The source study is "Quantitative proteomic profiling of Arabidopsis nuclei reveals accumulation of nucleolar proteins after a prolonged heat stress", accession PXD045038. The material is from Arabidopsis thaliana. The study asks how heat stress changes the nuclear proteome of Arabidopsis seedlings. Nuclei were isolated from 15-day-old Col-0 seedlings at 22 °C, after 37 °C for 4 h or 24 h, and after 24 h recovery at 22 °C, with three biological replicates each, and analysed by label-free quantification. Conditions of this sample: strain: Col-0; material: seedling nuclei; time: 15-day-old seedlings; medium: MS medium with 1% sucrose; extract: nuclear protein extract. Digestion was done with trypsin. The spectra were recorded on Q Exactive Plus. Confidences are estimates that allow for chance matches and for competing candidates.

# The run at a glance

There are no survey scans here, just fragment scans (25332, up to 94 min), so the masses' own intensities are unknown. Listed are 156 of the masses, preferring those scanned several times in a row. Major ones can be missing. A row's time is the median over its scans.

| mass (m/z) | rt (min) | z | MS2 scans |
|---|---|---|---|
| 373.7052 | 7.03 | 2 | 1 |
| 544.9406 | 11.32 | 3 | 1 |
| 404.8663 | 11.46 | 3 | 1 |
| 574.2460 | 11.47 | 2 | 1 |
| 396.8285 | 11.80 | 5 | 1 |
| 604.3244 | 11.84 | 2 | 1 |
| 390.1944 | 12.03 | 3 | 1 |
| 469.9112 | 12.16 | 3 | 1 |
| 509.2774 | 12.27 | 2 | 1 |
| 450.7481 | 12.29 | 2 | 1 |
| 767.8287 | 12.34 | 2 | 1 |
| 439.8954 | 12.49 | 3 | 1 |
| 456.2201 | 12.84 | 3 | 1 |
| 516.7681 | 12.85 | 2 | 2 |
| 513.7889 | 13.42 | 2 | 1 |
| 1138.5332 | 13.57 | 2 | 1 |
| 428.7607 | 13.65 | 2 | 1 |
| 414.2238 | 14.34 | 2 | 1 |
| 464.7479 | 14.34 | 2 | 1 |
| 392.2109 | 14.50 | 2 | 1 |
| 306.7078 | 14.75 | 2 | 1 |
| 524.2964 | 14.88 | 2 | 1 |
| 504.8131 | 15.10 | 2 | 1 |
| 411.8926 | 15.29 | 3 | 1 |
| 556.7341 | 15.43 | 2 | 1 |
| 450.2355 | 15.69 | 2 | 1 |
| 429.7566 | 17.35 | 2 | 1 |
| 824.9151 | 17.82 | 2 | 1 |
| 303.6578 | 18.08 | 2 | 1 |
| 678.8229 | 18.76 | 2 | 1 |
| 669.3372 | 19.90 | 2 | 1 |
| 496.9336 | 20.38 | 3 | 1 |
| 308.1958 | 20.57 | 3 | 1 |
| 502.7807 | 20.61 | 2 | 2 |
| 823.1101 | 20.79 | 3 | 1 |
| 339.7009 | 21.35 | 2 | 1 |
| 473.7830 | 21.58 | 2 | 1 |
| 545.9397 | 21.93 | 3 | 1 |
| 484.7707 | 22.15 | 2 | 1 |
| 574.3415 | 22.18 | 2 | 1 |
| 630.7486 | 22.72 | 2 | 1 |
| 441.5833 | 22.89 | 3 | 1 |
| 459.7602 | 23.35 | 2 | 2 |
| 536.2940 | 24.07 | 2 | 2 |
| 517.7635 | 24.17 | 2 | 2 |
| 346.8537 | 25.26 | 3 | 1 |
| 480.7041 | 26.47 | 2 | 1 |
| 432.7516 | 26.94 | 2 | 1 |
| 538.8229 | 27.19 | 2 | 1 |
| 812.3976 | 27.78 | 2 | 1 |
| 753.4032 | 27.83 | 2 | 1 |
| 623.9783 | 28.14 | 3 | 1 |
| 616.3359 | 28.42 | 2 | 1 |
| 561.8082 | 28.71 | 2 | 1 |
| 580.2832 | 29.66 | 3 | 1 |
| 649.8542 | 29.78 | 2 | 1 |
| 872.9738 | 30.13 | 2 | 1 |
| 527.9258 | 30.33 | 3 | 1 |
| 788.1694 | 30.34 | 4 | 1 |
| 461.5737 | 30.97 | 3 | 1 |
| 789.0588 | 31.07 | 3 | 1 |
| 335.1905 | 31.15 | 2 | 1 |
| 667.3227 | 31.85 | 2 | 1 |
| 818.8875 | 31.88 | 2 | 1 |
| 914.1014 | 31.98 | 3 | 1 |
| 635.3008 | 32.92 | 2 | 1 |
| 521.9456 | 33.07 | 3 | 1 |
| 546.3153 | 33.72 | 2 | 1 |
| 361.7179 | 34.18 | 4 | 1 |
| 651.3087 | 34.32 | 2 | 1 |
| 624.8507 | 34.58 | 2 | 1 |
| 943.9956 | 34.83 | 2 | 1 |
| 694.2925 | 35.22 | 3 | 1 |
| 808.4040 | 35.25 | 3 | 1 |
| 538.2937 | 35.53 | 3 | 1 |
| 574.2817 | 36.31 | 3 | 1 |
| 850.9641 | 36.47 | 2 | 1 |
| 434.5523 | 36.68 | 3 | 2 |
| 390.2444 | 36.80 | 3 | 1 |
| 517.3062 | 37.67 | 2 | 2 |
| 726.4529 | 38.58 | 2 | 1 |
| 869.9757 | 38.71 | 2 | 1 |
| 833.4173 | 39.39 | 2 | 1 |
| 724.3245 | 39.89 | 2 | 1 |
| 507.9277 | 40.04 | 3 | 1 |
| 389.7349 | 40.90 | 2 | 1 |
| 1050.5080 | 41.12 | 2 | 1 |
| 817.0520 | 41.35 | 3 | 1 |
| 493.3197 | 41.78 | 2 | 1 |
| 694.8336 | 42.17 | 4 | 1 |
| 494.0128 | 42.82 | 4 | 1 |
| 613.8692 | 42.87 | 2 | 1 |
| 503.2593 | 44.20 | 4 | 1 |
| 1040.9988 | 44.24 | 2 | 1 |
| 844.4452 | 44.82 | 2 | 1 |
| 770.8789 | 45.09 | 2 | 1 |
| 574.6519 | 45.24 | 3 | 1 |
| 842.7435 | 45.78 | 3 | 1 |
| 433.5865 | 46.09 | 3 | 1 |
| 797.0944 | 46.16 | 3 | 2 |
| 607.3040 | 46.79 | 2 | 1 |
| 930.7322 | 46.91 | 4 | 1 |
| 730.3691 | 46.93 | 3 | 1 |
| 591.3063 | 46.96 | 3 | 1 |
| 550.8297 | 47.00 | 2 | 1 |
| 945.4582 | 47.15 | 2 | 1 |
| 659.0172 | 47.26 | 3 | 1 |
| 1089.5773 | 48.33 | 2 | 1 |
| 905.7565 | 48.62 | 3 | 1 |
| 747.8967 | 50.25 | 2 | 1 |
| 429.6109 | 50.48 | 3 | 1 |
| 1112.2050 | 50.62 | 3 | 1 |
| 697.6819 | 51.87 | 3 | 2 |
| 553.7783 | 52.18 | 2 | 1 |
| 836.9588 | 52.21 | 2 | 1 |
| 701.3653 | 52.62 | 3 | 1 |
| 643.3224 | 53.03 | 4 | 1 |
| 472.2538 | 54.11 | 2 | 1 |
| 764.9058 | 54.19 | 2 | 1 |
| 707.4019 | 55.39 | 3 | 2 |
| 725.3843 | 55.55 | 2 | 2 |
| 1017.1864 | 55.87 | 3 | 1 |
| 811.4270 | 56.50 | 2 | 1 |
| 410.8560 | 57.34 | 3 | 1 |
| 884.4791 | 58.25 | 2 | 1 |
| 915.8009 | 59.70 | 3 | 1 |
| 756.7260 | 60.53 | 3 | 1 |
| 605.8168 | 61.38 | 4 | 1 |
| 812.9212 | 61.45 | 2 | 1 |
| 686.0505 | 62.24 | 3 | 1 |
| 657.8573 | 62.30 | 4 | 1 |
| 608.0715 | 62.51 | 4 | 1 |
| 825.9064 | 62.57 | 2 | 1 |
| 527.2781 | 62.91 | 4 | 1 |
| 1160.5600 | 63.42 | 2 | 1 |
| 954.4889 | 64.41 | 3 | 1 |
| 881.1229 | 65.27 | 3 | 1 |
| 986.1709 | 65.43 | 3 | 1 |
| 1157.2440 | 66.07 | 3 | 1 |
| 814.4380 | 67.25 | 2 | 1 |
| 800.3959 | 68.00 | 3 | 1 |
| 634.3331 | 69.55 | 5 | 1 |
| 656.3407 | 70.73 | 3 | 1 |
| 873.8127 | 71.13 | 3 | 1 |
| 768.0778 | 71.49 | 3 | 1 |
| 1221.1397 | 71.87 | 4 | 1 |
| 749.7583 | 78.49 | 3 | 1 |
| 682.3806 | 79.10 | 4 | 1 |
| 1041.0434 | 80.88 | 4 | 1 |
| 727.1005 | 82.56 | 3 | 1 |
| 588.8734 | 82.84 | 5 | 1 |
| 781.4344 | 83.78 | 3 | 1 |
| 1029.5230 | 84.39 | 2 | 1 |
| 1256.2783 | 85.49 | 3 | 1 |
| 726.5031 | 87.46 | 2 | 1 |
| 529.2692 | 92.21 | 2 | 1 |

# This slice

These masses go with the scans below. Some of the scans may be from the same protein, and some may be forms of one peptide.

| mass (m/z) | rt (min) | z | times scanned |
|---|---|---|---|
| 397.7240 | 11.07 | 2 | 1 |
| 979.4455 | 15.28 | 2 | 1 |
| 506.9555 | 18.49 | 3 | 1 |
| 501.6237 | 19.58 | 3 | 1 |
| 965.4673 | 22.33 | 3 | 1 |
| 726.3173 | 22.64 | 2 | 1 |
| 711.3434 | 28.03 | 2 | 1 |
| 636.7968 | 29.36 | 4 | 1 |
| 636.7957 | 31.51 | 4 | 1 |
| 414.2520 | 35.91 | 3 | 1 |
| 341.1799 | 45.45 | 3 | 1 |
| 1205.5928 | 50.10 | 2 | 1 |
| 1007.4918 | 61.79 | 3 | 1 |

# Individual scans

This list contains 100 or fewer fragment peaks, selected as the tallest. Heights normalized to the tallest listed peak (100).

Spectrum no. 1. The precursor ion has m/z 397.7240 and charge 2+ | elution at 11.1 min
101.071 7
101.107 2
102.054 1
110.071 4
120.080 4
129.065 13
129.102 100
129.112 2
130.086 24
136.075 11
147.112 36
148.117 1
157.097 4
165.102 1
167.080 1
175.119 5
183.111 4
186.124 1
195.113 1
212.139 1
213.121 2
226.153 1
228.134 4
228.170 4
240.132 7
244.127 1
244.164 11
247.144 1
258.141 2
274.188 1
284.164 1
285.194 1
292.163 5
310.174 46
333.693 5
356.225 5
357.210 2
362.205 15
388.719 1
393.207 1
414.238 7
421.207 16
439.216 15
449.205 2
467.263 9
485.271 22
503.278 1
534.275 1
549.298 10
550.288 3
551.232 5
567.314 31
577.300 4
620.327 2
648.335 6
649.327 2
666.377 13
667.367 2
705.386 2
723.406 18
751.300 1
Peak labels: 147.112: y1 +K; 310.174: y2 +Y; 439.216: y3 +E; 567.314: y4 +K; 284.164: y4^2; 666.377: y5 +V; 333.693: y5^2; 723.406: y6 +G; 362.205: y6^2; 129.065: b2 +AG; 228.134: b3 +V; 356.225: b4 +K; 485.271: b5 +E; 648.335: b6 +Y; 129.102: y1-H2O; 130.086: y1-NH3; 292.163: y2-H2O; 421.207: y3-H2O; 549.298: y4-H2O; 550.288: y4-NH3; 705.386: y6-H2O; 467.263: b5-H2O; 101.071: a2; 388.719: parent-H2O^2; 157.097: internal GV; 228.170: internal VK; 285.194: internal GVK; 357.210: internal VKE; 101.107: imm K; 102.054: imm E; 136.075: imm Y; 148.117: y1 13C
Sequence: AGVKEYK
Probability correct: 0.99
From: Ribulose bisphosphate carboxylase large chain (rbcL, O03042)

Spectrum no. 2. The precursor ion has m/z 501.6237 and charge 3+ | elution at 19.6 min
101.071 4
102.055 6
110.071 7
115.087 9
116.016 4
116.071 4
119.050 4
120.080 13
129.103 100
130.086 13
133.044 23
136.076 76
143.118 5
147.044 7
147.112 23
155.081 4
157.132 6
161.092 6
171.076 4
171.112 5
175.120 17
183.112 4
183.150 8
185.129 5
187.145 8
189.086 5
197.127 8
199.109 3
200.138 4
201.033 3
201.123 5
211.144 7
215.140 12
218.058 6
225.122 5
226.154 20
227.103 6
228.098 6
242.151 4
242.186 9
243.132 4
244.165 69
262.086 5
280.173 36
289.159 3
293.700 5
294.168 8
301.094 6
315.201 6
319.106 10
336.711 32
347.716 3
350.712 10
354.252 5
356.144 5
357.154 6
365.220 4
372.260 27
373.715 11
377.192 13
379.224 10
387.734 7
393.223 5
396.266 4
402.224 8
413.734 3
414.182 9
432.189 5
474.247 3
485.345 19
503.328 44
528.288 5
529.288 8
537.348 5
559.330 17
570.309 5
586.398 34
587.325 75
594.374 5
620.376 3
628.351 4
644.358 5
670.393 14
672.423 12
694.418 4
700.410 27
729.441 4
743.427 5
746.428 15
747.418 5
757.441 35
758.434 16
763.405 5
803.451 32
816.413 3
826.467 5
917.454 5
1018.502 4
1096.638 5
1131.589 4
Peak labels: 147.112: y1 +K; 244.165: y2 +P; 372.260: y3 +K; 485.345: y4 +I; 586.398: y5 +T; 293.700: y5^2; 746.428: y6 +C(+57.02); 373.715: y6^2; 803.451: y7 +G; 402.224: y7^2; 670.393: y12^2; 377.192: b3 +YGR; 474.247: b4 +P; 587.325: b5 +L; 294.168: b5^2; 700.410: b6 +L; 350.712: b6^2; 757.441: b7 +G; 379.224: b7^2; 917.454: b8 +C(+57.02); 1018.502: b9 +T; 1131.589: b10 +I; 129.103: y1-H2O; 130.086: y1-NH3; 226.154: y2-H2O; 354.252: y3-H2O; 393.223: y7-H2O^2; 570.309: b5-NH3; 672.423: a6; 729.441: a7; 143.118: internal LG-CO; 171.112: internal LG; 183.150: internal PL-CO; 187.145: internal TI-CO; 197.127: internal TI-H2O; 211.144: internal PL; 215.140: internal TI; 218.058: internal GC(+57.02); 242.186: internal IK; 262.086: internal C(+57.02)T; 301.094: internal GC(+57.02)T-H2O; 319.106: internal GC(+57.02)T; 432.189: internal LGC(+57.02)T; 133.044: imm C(cam); 136.076: imm Y
Sequence: YGRPLLGC(+57.02)TIKPK
Probability correct: 0.99
From: Ribulose bisphosphate carboxylase large chain (rbcL, O03042)

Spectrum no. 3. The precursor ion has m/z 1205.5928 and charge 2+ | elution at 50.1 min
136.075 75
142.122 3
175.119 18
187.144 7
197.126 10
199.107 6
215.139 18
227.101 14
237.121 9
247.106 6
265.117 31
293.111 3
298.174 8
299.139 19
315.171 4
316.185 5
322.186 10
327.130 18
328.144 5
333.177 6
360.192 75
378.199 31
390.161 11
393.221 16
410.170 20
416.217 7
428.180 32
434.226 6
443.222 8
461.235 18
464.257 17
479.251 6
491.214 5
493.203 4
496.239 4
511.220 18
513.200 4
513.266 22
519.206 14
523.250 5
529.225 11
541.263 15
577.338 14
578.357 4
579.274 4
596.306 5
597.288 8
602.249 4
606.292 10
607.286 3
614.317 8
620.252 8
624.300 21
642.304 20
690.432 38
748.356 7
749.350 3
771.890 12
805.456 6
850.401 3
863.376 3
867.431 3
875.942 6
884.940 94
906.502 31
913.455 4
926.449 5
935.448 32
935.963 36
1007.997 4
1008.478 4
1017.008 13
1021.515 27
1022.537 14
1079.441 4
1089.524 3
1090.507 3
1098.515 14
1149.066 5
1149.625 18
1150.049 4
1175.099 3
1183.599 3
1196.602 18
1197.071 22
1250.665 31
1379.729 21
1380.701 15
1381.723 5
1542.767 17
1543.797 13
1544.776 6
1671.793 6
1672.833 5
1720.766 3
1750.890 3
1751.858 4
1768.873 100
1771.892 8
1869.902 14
Peak labels: 175.119: y1 +R; 322.186: y2 +F; 393.221: y3 +A; 464.257: y4 +A; 577.338: y5 +L; 690.432: y6 +I; 805.456: y7 +D; 906.502: y8 +T; 1021.515: y9 +D; 1149.625: y10 +K; 1250.665: y11 +T; 1379.729: y12 +E; 1542.767: y13 +Y; 771.890: y13^2; 1671.793: y14 +E; 1768.873: y15 +P; 884.940: y15^2; 1869.902: y16 +T; 935.448: y16^2; 1017.008: y17^2 +Y; 1098.515: y18^2 +Y; 1149.066: y19^2 +T; 215.139: b2 +LT; 378.199: b3 +Y; 541.263: b4 +Y; 642.304: b5 +T; 1720.766: b14; 1750.890: y15-H2O; 1751.858: y15-NH3; 875.942: y15-H2O^2; 926.449: y16-H2O^2; 1007.997: y17-H2O^2; 1008.478: y17-NH3^2; 1089.524: y18-H2O^2; 197.126: b2-H2O; 360.192: b3-H2O; 523.250: b4-H2O; 624.300: b5-H2O; 850.401: b7-H2O; 187.144: a2; 513.266: a4; 614.317: a5; 1196.602: parent-H2O^2; 1197.071: parent-NH3^2; 199.107: internal TP; 227.101: internal PE; 237.121: internal TY-CO; 247.106: internal TY-H2O; 265.117: internal TY; 293.111: internal EY; 299.139: internal YY-CO; 327.130: internal YY; 390.161: internal PEY; 410.170: internal TYY-H2O; 428.180: internal TYY; 491.214: internal YTPE; 519.206: internal PEYE; 529.225: internal TYYT; 620.252: internal PEYET; 136.075: imm Y
Sequence: LTYYTPEYETKDTDILAAFR
Probability correct: 0.99
From: Ribulose bisphosphate carboxylase large chain (rbcL, O03042)

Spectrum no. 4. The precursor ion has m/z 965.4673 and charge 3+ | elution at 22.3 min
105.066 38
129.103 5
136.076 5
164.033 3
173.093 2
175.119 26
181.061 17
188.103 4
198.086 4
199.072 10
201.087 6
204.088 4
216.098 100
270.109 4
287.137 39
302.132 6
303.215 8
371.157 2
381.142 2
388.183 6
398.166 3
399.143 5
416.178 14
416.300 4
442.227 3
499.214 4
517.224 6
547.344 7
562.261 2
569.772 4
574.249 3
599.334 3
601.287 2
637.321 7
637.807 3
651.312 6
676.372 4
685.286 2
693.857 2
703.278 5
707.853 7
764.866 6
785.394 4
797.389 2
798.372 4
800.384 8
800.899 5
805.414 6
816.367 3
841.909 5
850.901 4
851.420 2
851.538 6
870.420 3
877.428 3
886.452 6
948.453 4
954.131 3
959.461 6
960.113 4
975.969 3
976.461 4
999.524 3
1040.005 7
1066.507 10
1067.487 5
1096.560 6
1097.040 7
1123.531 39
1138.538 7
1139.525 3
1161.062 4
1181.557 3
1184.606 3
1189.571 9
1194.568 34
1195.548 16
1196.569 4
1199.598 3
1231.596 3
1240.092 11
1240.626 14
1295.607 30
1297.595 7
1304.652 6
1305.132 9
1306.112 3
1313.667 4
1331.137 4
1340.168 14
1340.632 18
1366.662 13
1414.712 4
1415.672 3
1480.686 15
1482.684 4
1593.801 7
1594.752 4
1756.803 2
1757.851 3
Peak labels: 175.119: y1 +R; 303.215: y2 +K; 416.300: y3 +I; 547.344: y4 +M; 676.372: y5 +E; 805.414: y6 +E; 1066.507: y8 +TC(+57.02); 1123.531: y9 +G; 562.261: y9^2; 1194.568: y10 +A; 1295.607: y11 +T; 1366.662: y12 +A; 1480.686: y13 +N; 1593.801: y14 +L; 797.389: y14^2; 1756.803: y15 +Y; 975.969: y17^2 +GH; 1040.005: y18^2 +K; 1096.560: y19^2 +I; 1161.062: y20^2 +E; 1189.571: y21^2 +G; 1240.092: y22^2 +T; 1304.652: y23^2 +E; 1340.168: y24^2 +A; 216.098: b2 +SQ; 287.137: b3 +A; 416.178: b4 +E; 517.224: b5 +T; 574.249: b6 +G; 703.278: b7 +E; 816.367: b8 +I; 1138.538: b11 +KGH; 569.772: b11^2; 651.312: b12^2 +Y; 1414.712: b13 +L; 707.853: b13^2; 764.866: b14^2 +N; 800.384: b15^2 +A; 850.901: b16^2 +T; 870.420: y15-NH3^2; 1231.596: y22-NH3^2; 1331.137: y24-H2O^2; 198.086: b2-H2O; 199.072: b2-NH3; 270.109: b3-NH3; 398.166: b4-H2O; 399.143: b4-NH3; 499.214: b5-H2O; 685.286: b7-H2O; 798.372: b8-H2O; 841.909: b16-H2O^2; 877.428: b17-H2O^2; 188.103: a2; 388.183: a4; 959.461: parent-H2O^3; 173.093: internal AT; 201.087: internal AE; 136.076: imm Y
Sequence: SQAETGEIKGHYLNATAGTC(+57.02)EEMIKR
Probability correct: 0.50
Lower-ranked matches: SQAETGEIKGHYLNATAGTC(+57.02)EEMLKR 0.50
From: Ribulose bisphosphate carboxylase large chain (rbcL, O03042)

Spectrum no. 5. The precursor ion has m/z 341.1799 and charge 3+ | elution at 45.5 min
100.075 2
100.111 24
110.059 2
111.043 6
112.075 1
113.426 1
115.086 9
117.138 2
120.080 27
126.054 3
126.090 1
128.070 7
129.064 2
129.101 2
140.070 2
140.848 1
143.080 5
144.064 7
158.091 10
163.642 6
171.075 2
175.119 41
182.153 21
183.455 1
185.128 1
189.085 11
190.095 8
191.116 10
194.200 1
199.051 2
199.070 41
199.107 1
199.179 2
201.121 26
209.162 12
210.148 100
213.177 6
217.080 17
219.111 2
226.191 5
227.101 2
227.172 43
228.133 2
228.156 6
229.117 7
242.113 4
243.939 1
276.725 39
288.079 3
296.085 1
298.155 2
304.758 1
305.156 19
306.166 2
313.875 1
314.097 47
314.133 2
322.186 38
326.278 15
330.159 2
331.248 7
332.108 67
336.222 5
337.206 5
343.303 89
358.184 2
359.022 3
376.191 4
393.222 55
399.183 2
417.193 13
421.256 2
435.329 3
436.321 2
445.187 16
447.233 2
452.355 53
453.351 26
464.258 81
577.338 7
Against scan 3, this peptide measures about 1388.65 Da lighter. The peaks in common include scan 3's y1, y2, y3, y4 and y5. Moved by the same mass: scan 3's b14 to 332.108 (b3 here).
Peak labels: 175.119: y1 +R; 322.186: y2 +F; 393.222: y3 +A; 464.258: y4 +A; 577.338: y5 +L; 217.080: b2 +DT; 332.108: b3 +D; 445.187: b4 +I; 158.091: y1-NH3; 305.156: y2-NH3; 376.191: y3-NH3; 447.233: y4-NH3; 337.206: y6-NH3^2; 199.070: b2-H2O; 314.097: b3-H2O; 189.085: a2; 417.193: a4; 115.086: internal AA-CO; 143.080: internal AA; 185.128: internal LA; 191.116: internal AF-CO; 199.179: internal IL-CO; 201.121: internal DI-CO; 219.111: internal AF; 227.172: internal IL; 229.117: internal DI; 120.080: imm F
Sequence: DTDILAAFR
Probability correct: 0.90
From: Ribulose bisphosphate carboxylase large chain (rbcL, O03042)

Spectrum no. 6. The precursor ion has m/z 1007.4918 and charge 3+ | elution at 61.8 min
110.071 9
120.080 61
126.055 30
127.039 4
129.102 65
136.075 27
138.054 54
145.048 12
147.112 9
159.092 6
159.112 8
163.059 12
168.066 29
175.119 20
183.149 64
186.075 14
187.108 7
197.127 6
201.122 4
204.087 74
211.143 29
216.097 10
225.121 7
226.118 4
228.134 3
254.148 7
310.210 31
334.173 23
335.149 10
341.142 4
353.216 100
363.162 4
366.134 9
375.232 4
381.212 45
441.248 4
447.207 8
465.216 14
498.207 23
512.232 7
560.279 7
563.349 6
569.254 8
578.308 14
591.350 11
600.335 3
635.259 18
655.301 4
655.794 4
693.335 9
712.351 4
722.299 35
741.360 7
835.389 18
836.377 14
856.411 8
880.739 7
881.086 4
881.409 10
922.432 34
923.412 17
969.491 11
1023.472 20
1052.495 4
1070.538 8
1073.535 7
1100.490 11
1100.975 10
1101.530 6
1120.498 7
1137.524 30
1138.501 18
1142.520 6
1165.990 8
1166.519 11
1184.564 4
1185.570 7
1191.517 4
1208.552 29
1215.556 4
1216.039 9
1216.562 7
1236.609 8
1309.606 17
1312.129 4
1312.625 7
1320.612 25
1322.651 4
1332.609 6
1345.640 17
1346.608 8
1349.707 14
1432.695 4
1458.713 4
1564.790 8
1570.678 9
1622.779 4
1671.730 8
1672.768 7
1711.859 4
Peak labels: 175.119: y1 +R; 335.149: y2 +C(+57.02); 498.207: y3 +Y; 635.259: y4 +H; 722.299: y5 +S; 835.389: y6 +L; 922.432: y7 +S; 1023.472: y8 +T; 512.232: y8^2; 1137.524: y9 +N; 569.254: y9^2; 1208.552: y10 +A; 1309.606: y11 +T; 655.301: y11^2; 1570.678: y14 +GGF; 1671.730: y15 +T; 836.377: y15^2; 1100.490: y19^2; 1215.556: y21^2 +VM; 1320.612: y23^2 +PI; 225.121: b2 +E(-18.01)L; 381.212: b4 +GV; 591.350: b6 +PI; 1073.535: b10; 1236.609: b11 +Y; 1349.707: b12 +L; 1564.790: b15 +TGG; 1711.859: b16 +F; 1120.498: y9-NH3; 1191.517: y10-NH3; 1312.129: y23-NH3^2; 1184.564: b23-H2O^2; 197.127: a2; 254.148: a3; 353.216: a4; 216.097: internal TGG; 310.210: internal VPI; 578.308: internal PIVMH; 693.335: internal PIVMHD; 110.071: imm H; 120.080: imm F; 136.075: imm Y; 1312.625: y23-NH3^2 13C
Sequence: E(-18.01)LGVPIVMHDYLTGGFTANTSLSHYC(+57.02)R
Probability correct: 0.85
Lower-ranked matches: something unlisted 0.15
From: Ribulose bisphosphate carboxylase large chain (rbcL, O03042)

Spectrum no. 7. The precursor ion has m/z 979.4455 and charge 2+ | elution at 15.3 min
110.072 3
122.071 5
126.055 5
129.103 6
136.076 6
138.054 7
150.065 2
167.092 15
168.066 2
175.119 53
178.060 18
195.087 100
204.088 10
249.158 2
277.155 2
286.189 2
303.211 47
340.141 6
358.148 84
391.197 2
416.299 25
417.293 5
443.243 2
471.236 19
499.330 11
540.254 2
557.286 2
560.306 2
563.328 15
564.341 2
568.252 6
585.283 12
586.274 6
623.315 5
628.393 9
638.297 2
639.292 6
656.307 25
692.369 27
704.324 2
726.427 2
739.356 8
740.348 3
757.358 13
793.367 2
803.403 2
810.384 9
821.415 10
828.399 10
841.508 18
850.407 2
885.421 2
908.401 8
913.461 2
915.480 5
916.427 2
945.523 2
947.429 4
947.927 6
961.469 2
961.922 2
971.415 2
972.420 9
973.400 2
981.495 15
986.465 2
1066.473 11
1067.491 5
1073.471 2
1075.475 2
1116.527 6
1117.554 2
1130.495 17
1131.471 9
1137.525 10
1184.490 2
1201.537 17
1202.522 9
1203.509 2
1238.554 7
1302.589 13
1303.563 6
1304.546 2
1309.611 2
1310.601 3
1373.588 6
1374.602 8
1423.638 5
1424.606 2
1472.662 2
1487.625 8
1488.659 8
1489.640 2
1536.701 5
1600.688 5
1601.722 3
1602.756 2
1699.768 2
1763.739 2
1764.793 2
Peak labels: 175.119: y1 +R; 303.211: y2 +K; 416.299: y3 +I; 563.328: y4 +M(+15.99); 692.369: y5 +E; 821.415: y6 +E; 972.420: y7 +C(+47.98); 1073.471: y8 +T; 1130.495: y9 +G; 1201.537: y10 +A; 1302.589: y11 +T; 1373.588: y12 +A; 1487.625: y13 +N; 195.087: b2 +GH; 358.148: b3 +Y; 471.236: b4 +L; 585.283: b5 +N; 656.307: b6 +A; 757.358: b7 +T; 828.399: b8 +A; 885.421: b9 +G; 986.465: b10 +T; 286.189: y2-NH3; 803.403: y6-H2O; 1137.525: y10-CH4SO; 1184.490: y10-NH3; 1309.611: y12-CH4SO; 1423.638: y13-CH4SO; 340.141: b3-H2O; 568.252: b5-NH3; 638.297: b6-H2O; 639.292: b6-NH3; 739.356: b7-H2O; 740.348: b7-NH3; 810.384: b8-H2O; 167.092: a2; 443.243: a4; 557.286: a5; 249.158: internal YL-CO; 277.155: internal YL; 391.197: internal YLN; 110.072: imm H; 136.076: imm Y; 1374.602: y12 13C
Sequence: GHYLNATAGTC(+47.98)EEM(+15.99)IKR
Probability correct: 0.45
Lower-ranked matches: GHYLNATAGTC(+47.98)EEM(+15.99)LKR 0.45
From: Ribulose bisphosphate carboxylase large chain (rbcL, O03042) (or a close relative)

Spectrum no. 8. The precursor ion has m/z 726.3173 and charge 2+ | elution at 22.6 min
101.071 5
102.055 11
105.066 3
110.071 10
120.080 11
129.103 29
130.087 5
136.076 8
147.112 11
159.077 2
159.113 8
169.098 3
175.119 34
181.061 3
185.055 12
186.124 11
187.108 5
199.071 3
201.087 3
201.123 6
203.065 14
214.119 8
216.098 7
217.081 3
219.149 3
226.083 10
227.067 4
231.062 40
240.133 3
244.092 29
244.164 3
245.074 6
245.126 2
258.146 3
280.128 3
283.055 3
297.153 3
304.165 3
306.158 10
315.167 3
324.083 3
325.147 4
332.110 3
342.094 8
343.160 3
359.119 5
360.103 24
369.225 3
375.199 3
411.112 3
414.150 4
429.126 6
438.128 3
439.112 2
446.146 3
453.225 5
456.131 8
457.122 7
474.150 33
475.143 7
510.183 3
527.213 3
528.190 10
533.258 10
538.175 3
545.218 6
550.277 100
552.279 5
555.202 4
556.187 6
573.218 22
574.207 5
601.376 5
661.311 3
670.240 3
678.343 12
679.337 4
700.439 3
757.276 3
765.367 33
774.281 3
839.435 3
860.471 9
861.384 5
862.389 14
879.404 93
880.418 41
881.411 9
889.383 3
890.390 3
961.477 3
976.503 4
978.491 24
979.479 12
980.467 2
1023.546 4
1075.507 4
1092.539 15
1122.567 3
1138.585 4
Peak labels: 175.119: y1 +R; 306.158: y2 +M; 453.225: y3 +F; 550.277: y4 +P; 678.343: y5 +Q; 765.367: y6 +S; 879.404: y7 +N; 978.491: y8 +V; 1092.539: y9 +N; 231.062: b2 +DD; 360.103: b3 +E; 474.150: b4 +N; 573.218: b5 +V; 774.281: b7 +NS; 533.258: y4-NH3; 661.311: y5-NH3; 862.389: y7-NH3; 1075.507: y9-NH3; 342.094: b3-H2O; 456.131: b4-H2O; 457.122: b4-NH3; 555.202: b5-H2O; 556.187: b5-NH3; 670.240: b6-NH3; 757.276: b7-NH3; 203.065: a2; 332.110: a3; 545.218: a5; 186.124: internal NV-CO; 214.119: internal NV; 216.098: internal SQ; 217.081: internal DE-CO; 226.083: internal EN-H2O; 227.067: internal DE-H2O; 244.092: internal EN; 245.074: internal DE; 245.126: internal PF; 343.160: internal ENV; 359.119: internal DEN; 101.071: imm Q; 102.055: imm E; 120.080: imm F
Sequence: DDENVNSQPFMR
Probability correct: 0.99
From: Ribulose bisphosphate carboxylase large chain (rbcL, O03042) (or a close relative)

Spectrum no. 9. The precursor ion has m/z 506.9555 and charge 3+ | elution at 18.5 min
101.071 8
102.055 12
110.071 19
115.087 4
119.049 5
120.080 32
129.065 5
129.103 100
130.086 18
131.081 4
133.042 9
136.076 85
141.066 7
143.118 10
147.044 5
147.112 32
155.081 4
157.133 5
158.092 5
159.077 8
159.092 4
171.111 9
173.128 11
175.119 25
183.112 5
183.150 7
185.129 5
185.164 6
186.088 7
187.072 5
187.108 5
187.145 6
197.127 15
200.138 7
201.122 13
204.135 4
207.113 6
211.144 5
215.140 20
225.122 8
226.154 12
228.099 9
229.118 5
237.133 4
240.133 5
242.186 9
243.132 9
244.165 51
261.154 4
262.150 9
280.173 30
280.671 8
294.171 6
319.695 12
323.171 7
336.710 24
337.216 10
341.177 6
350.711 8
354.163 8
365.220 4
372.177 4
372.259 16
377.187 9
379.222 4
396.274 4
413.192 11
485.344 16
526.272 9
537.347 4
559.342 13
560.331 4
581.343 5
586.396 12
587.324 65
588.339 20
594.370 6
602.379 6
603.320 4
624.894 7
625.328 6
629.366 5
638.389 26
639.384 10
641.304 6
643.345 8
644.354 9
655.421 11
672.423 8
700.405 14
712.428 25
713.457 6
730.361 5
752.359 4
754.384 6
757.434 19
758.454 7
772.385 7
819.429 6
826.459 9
Peak labels: no ion series assigned
Sequence: no peptide assigned

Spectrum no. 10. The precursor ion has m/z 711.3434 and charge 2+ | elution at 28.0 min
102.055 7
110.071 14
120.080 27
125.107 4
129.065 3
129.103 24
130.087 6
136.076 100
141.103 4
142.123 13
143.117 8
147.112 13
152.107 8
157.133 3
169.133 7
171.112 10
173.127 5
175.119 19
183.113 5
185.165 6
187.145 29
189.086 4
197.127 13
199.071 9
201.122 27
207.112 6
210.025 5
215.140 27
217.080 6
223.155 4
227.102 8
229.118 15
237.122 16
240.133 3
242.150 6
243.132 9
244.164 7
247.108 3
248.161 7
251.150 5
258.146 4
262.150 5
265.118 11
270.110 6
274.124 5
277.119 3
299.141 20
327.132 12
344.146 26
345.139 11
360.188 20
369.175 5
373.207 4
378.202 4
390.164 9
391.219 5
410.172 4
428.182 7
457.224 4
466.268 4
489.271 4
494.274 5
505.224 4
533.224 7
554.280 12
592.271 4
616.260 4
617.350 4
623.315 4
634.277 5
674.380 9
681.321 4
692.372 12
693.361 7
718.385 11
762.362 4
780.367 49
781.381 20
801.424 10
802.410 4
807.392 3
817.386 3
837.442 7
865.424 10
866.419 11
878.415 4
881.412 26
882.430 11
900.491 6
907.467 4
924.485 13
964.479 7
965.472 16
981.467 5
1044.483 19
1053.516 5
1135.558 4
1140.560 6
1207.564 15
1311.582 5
Against scan 3, this peptide measures about 988.50 Da lighter. Recurring here: that scan's b2 and b3. Shifted by that mass: that scan's y13 to 554.280 (y4 here), y15 to 780.367 (y6 here), y16 to 881.412 (y7 here).
Peak labels: 147.112: y1 +K; 248.161: y2 +T; 391.219: y3 +E(+14.02); 554.280: y4 +Y; 780.367: y6 +PE; 881.412: y7 +T; 1044.483: y8 +Y; 1207.564: y9 +Y; 215.140: b2 +LT; 378.202: b3 +Y; 129.103: y1-H2O; 130.087: y1-NH3; 373.207: y3-H2O; 762.362: y6-H2O; 197.127: b2-H2O; 360.188: b3-H2O; 187.145: a2; 390.164: internal PEY; 410.172: internal TYY-H2O; 428.182: internal TYY; 533.224: internal PEYE(+14.02); 102.055: imm E; 136.076: imm Y
Sequence: LTYYTPEYE(+14.02)TK
Probability correct: 0.90
From: Ribulose bisphosphate carboxylase large chain (rbcL, O03042)

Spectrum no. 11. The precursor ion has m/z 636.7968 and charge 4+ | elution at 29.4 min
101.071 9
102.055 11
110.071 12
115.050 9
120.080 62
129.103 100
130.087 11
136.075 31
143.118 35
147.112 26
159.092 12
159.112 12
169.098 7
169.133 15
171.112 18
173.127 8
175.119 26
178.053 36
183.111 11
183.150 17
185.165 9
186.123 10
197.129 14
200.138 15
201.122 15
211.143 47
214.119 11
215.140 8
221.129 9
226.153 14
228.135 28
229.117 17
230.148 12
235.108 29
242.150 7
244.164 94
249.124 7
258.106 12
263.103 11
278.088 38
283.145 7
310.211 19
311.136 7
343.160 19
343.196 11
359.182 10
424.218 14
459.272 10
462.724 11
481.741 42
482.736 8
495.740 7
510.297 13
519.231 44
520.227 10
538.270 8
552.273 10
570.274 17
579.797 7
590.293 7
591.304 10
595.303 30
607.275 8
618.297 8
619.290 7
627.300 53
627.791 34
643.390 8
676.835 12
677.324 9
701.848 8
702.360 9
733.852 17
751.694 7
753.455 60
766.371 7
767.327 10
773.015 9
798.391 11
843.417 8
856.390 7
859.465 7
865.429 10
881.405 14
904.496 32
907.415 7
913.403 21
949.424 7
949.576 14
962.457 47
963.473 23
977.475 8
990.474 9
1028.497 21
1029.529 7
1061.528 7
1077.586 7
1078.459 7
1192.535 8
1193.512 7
Peak labels: 175.119: y1 +R; 462.724: y6^2; 570.274: y8^2 +SQ; 627.300: y9^2 +N; 676.835: y10^2 +V; 733.852: y11^2 +N; 913.403: y14^2 +DDE; 773.015: y18^3; 115.050: b2 +GG; 228.135: b3 +L; 343.160: b4 +D; 949.424: b9; 1078.459: b10 +E; 1192.535: b11 +N; 359.182: y2-H2O; 907.415: y6-NH3; 618.297: y9-H2O^2; 701.848: y11-CH4SO^2; 881.405: y14-CH4SO^2; 702.360: b7-NH3; 200.138: a3; 520.227: internal QPFM(+15.99); 101.071: imm Q; 102.055: imm E; 120.080: imm F; 159.092: imm W
Sequence: GGLDFTKDDENVNSQPFM(+15.99)RW(+15.99)R
Probability correct: 0.70
Lower-ranked matches: something unlisted 0.30
From: Ribulose bisphosphate carboxylase large chain (rbcL, O03042), if the peptide is right

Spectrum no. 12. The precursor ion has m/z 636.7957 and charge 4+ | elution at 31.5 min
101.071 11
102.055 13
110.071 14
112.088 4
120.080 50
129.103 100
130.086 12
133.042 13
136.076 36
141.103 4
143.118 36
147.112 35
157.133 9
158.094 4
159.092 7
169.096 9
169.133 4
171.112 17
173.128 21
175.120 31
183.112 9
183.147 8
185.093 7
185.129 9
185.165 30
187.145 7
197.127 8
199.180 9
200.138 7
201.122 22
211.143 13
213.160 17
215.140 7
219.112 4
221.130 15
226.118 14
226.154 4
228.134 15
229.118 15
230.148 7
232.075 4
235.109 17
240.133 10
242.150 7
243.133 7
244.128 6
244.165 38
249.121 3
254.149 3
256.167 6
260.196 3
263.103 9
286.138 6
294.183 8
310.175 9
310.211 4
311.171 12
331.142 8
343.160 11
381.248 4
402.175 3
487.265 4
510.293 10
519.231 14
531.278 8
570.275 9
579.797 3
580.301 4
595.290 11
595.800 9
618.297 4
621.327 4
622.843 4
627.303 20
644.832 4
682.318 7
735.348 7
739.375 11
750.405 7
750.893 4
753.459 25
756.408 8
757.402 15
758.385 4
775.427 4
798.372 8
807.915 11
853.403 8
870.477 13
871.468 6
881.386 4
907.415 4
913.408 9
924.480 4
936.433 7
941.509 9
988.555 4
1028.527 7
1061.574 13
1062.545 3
Peak labels: 175.120: y1 +R; 570.275: y8^2; 627.303: y9^2 +N; 798.372: y12^2 +ENV; 913.408: y14^2 +DD; 228.134: b3 +GGL; 343.160: b4 +D; 158.094: y1-NH3; 531.278: y3-H2O; 907.415: y6-NH3; 618.297: y9-H2O^2; 200.138: a3; 101.071: imm Q; 102.055: imm E; 112.088: imm R-NH3; 120.080: imm F; 159.092: imm W
Sequence: GGLDFTKDDENVNSQPFMRW(+31.99)R
Probability correct: 0.20
Lower-ranked matches: GGLDFTKDDENVNSQPFM(+31.99)RWR 0.20; something unlisted 0.60
From: Ribulose bisphosphate carboxylase large chain (rbcL, O03042), if the peptide is right

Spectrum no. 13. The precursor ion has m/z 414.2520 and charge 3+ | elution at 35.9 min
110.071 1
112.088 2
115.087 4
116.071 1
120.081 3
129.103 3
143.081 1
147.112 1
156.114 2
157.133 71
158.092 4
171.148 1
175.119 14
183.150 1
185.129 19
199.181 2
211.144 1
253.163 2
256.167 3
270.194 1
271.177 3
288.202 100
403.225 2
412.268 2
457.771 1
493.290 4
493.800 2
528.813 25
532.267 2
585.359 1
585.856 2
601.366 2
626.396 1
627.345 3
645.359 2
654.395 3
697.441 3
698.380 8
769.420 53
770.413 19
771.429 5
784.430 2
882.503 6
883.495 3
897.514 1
Peak labels: 175.119: y1 +R; 288.202: y2 +L; 403.225: y3 +D; 532.267: y4 +E; 645.359: y5 +L; 457.771: y7^2 +LR; 493.290: y8^2 +A; 528.813: y9^2 +A; 585.359: y10^2 +L; 185.129: b2 +AL; 256.167: b3 +A; 158.092: y1-NH3; 270.194: y2-H2O; 271.177: y2-NH3; 627.345: y5-H2O; 784.430: y6-NH3; 897.514: y7-NH3; 157.133: a2; 115.087: internal AA-CO; 143.081: internal AA; 412.268: internal AALR; 112.088: imm R-NH3; 585.856: y10^2 13C
Sequence: ALAALRLEDLR
Probability correct: 0.99
From: Ribulose bisphosphate carboxylase large chain (rbcL, O03042)

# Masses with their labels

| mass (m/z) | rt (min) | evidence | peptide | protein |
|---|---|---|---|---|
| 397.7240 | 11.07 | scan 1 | AGVKEYK | rbcL |
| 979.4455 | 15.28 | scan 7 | GHYLNATAGTC(+47.98)EEM(+15.99)IKR (I or L uncertain) | rbcL (or a close relative) |
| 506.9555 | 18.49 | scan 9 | unknown | - |
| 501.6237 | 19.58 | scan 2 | YGRPLLGC(+57.02)TIKPK | rbcL |
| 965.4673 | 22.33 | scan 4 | SQAETGEIKGHYLNATAGTC(+57.02)EEMIKR (I or L uncertain) | rbcL |
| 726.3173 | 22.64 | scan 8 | DDENVNSQPFMR | rbcL (or a close relative) |
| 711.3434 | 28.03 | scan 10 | LTYYTPEYE(+14.02)TK | rbcL |
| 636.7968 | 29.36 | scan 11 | GGLDFTKDDENVNSQPFM(+15.99)RW(+15.99)R (uncertain) | rbcL, if the peptide is right |
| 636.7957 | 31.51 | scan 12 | GGLDFTKDDENVNSQPFMRW(+31.99)R (only a guess) | rbcL, if the peptide is right |
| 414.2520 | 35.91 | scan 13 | ALAALRLEDLR | rbcL |
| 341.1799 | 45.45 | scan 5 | DTDILAAFR | rbcL |
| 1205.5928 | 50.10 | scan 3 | LTYYTPEYETKDTDILAAFR | rbcL |
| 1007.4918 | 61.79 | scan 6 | E(-18.01)LGVPIVMHDYLTGGFTANTSLSHYC(+57.02)R | rbcL |

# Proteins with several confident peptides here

- Scans 1, 2, 3, 4, 5, 6, 7, 8, 10 and 13: 10 peptides of Ribulose bisphosphate carboxylase large chain (rbcL, O03042). These scans cover residues 15-41, 129-139, 165-177, 202-213, 228-253 and 259-285 of its 479 residues. 2 of the peptides could also come from a close relative. Scans 11 and 12 may belong here too.